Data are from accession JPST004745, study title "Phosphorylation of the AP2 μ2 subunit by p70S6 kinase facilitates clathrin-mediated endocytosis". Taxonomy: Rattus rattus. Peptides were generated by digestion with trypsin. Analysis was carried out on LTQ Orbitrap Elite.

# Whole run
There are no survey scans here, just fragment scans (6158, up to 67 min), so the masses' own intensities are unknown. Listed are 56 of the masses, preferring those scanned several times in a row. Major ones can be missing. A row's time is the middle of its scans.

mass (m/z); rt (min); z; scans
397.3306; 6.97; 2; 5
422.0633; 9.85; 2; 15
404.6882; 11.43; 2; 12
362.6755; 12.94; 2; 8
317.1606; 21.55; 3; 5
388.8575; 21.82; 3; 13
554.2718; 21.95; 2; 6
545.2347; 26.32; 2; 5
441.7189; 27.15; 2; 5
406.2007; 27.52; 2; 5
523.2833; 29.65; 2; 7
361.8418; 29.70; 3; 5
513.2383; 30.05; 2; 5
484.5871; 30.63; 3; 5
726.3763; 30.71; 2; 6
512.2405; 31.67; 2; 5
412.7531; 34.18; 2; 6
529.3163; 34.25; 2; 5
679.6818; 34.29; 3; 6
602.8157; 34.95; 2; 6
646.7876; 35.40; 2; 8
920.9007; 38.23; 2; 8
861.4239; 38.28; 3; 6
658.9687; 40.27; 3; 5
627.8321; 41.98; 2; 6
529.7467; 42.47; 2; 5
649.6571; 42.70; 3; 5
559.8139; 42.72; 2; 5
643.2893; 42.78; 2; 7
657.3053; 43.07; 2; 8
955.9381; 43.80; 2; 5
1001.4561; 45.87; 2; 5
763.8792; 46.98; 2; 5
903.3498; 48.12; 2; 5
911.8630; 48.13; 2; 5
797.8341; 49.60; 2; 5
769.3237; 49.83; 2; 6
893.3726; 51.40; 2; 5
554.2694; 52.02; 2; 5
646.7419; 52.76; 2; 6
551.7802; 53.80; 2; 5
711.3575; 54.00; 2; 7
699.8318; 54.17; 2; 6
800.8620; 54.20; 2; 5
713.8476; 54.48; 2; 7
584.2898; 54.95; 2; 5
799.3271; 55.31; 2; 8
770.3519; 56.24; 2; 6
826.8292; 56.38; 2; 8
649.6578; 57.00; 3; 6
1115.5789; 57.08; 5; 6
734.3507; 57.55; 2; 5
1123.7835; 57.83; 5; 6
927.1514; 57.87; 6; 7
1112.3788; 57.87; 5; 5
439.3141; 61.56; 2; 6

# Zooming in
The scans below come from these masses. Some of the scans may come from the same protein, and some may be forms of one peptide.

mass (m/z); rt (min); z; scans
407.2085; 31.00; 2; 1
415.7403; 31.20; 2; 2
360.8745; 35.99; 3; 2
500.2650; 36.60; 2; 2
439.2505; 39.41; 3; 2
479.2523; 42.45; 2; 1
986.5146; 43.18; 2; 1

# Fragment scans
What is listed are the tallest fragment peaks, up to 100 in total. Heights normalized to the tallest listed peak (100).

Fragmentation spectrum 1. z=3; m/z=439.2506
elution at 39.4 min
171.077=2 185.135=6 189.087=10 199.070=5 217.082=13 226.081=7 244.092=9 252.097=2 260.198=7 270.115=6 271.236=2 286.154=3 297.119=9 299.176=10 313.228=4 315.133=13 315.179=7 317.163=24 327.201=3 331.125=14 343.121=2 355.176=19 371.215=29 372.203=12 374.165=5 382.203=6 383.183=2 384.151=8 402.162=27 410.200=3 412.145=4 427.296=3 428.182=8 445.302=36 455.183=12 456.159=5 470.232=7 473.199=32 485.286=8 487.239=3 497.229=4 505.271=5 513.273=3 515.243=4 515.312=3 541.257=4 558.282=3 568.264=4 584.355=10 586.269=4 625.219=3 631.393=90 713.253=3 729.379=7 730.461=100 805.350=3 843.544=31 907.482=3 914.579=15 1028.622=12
Peaks accounted for:
  260.198 y2
  631.393 y4
  730.461 y5
  843.544 y6
  914.579 y7
  1028.622 y8
  402.162 b4
  473.199 b5
  384.151 b4-H2O
  374.165 a4
  189.087 internal SE-CO
  199.070 internal SE-H2O
  217.082 internal SE
  226.081 internal EN-H2O
  244.092 internal EN
  286.154 internal VW
  297.119 internal ENA-H2O
  315.133 internal ENA
  331.125 internal SEN
  372.203 internal WK[Carbamidomethyl]
  485.286 internal WK[Carbamidomethyl]I
  584.355 internal IVWK[Carbamidomethyl]
Plausible peptides:
1. ASENAIVWK[Carbamidomethyl]IK - 75%
2. another sequence or form - 25%
Source protein: AP-2 complex subunit mu (Ap2m1, P84092, Rattus norvegicus), if the peptide is right

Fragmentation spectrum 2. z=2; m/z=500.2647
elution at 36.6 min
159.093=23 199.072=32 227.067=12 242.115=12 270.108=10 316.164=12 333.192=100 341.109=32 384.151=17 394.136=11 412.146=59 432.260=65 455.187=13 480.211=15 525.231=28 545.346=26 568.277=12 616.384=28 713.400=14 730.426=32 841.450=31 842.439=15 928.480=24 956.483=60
Peaks accounted for:
  333.192 y2
  432.260 y3
  545.346 y4
  616.384 y5
  730.426 y6
  841.450 y7
  928.480 y8
  270.108 b3
  384.151 b4
  455.187 b5
  568.277 b6
  316.164 y2-NH3
  713.400 y6-NH3
  242.115 a3
  199.072 internal SE[Dehydrated]
  159.093 immonium W
Plausible peptides:
1. ASE[Dehydrated]NAIVWK - 45%
2. AS[Dehydrated]ENAIVWK - 45%
These differ only in where the modification sits.
Source protein: AP-2 complex subunit mu (Ap2m1, P84092, Rattus norvegicus)

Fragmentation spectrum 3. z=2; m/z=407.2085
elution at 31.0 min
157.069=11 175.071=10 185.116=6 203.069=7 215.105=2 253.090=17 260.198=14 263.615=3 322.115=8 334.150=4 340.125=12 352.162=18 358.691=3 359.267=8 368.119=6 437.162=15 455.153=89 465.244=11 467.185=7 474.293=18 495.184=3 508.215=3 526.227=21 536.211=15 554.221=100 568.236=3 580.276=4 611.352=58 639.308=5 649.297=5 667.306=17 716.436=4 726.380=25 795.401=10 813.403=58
Peaks accounted for:
  260.198 y2
  359.267 y3
  474.293 y4
  611.352 y5
  726.380 y6
  203.069 b2
  340.125 b3
  455.153 b4
  554.221 b5
  667.306 b6
  322.115 b3-H2O
  536.211 b5-H2O
  649.297 b6-H2O
  175.071 a2
  526.227 a5
  639.308 a6
  215.105 internal DV
  352.162 internal HDV
  368.119 internal DHD
  465.244 internal HDVI
Plausible peptides:
1. SDHDVIK - 99%
Source protein: AP-2 complex subunit mu (Ap2m1, P84092, Rattus norvegicus)

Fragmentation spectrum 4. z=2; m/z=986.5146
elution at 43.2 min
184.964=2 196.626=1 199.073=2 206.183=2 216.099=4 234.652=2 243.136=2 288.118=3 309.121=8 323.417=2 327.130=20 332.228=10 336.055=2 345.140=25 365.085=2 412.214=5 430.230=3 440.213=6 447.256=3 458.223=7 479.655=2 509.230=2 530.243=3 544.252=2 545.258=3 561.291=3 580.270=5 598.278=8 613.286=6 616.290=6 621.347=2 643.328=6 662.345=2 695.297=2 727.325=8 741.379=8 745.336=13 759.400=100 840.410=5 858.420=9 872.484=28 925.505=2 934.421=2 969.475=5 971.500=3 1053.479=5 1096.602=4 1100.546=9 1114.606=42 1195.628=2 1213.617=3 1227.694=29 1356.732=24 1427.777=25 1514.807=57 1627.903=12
Peaks accounted for:
  332.228 y2
  447.256 y3
  662.345 y5
  759.400 y6
  872.484 y7
  1114.606 y9
  1227.694 y10
  1356.732 y11
  1427.777 y12
  1514.807 y13
  1627.903 y14
  345.140 b3
  458.223 b4
  545.258 b5
  616.290 b6
  745.336 b7
  858.420 b8
  1100.546 b10
  1213.617 b11
  430.230 y3-NH3
  1096.602 y9-H2O
  199.073 b2-H2O
  327.130 b3-H2O
  440.213 b4-H2O
  598.278 b6-H2O
  727.325 b7-H2O
  840.410 b8-H2O
  1195.628 b11-H2O
  216.099 internal SQ
  288.118 internal SAE
Plausible peptides:
1. ESQISAEIELLPTNDK[Carbamidomethyl]K - 70%
2. another sequence or form - 30%
Source protein: AP-2 complex subunit mu (Ap2m1, P84092, Rattus norvegicus), if the peptide is right

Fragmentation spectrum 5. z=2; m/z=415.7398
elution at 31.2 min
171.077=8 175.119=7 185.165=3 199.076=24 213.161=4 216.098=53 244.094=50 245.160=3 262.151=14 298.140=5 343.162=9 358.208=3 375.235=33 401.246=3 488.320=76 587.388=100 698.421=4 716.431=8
Peaks accounted for:
  175.119 y1
  488.320 y4
  587.388 y5
  244.094 b2
  343.162 b3
  698.421 y6-NH3
  216.098 a2
Plausible peptides:
1. DQVSILR - 35%
2. NEVTVLR - 25%
3. another sequence or form - 40%
The evidence is split between these peptides.

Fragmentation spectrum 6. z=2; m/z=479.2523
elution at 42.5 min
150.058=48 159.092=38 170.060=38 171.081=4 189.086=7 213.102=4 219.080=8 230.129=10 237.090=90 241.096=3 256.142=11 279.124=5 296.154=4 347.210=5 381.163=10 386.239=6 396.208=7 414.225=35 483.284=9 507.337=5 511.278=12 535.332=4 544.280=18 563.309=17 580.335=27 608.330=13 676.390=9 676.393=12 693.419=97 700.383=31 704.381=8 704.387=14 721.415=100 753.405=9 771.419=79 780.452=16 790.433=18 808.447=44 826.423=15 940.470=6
Peaks accounted for:
  150.058 y1
  237.090 y2
  544.280 y5
  700.383 y6
  771.419 y7
  414.225 b3
  511.278 b4
  256.142 b4^2
  608.330 b5
  721.415 b6
  808.447 b7
  219.080 y2-H2O
  753.405 y7-H2O
  296.154 b5-NH3^2
  704.387 b6-NH3
  790.433 b7-H2O
  230.129 a2
  483.284 a4
  580.335 a5
  693.419 a6
  780.452 a7
  159.092 immonium W
Plausible peptides:
1. WARPPISM - 99%
Source protein: AP-2 complex subunit mu (Ap2m1, P84092, Rattus norvegicus)

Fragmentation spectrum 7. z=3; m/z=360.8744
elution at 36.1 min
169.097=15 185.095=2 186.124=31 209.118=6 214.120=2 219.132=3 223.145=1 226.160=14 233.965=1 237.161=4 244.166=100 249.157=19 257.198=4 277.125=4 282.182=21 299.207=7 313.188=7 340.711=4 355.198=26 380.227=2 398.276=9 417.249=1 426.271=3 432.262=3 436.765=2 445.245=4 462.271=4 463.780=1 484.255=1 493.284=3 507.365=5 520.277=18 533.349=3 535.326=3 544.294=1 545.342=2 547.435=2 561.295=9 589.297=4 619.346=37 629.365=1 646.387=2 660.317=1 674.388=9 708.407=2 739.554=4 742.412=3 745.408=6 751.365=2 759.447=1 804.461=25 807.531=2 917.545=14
Peaks accounted for:
  244.166 y2
  520.277 y4
  619.346 y5
  804.461 y6
  917.545 y7
  462.271 b3
  708.407 b5
  445.245 b3-NH3
  249.157 a2
  355.198 precursor-NH3^3
  299.207 internal LK[Carbamidomethyl]
  398.276 internal LK[Carbamidomethyl]V
  432.262 internal K[Carbamidomethyl]VF
  545.342 internal LK[Carbamidomethyl]VF
Plausible peptides:
1. YLK[Carbamidomethyl]VFEPK - 85%
2. another sequence or form - 15%
Source protein: AP-2 complex subunit mu (Ap2m1, P84092, Rattus norvegicus)

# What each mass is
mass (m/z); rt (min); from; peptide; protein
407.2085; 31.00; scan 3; SDHDVIK; Ap2m1
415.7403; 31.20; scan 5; DQVSILR (only a guess); -
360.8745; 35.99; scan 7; YLK[Carbamidomethyl]VFEPK; Ap2m1
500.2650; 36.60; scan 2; ASE[Dehydrated]NAIVWK (site uncertain); Ap2m1
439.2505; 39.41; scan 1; ASENAIVWK[Carbamidomethyl]IK (uncertain); Ap2m1, if the peptide is right
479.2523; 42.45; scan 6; WARPPISM; Ap2m1
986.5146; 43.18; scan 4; ESQISAEIELLPTNDK[Carbamidomethyl]K (uncertain); Ap2m1, if the peptide is right

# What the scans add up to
- Scans 2, 3, 6 and 7: 4 peptides of AP-2 complex subunit mu (Ap2m1, P84092, Rattus norvegicus). These scans cover residues 346-354, 381-388, 403-410 and 414-420 of its 435 residues. Scans 1 and 4 may belong here too.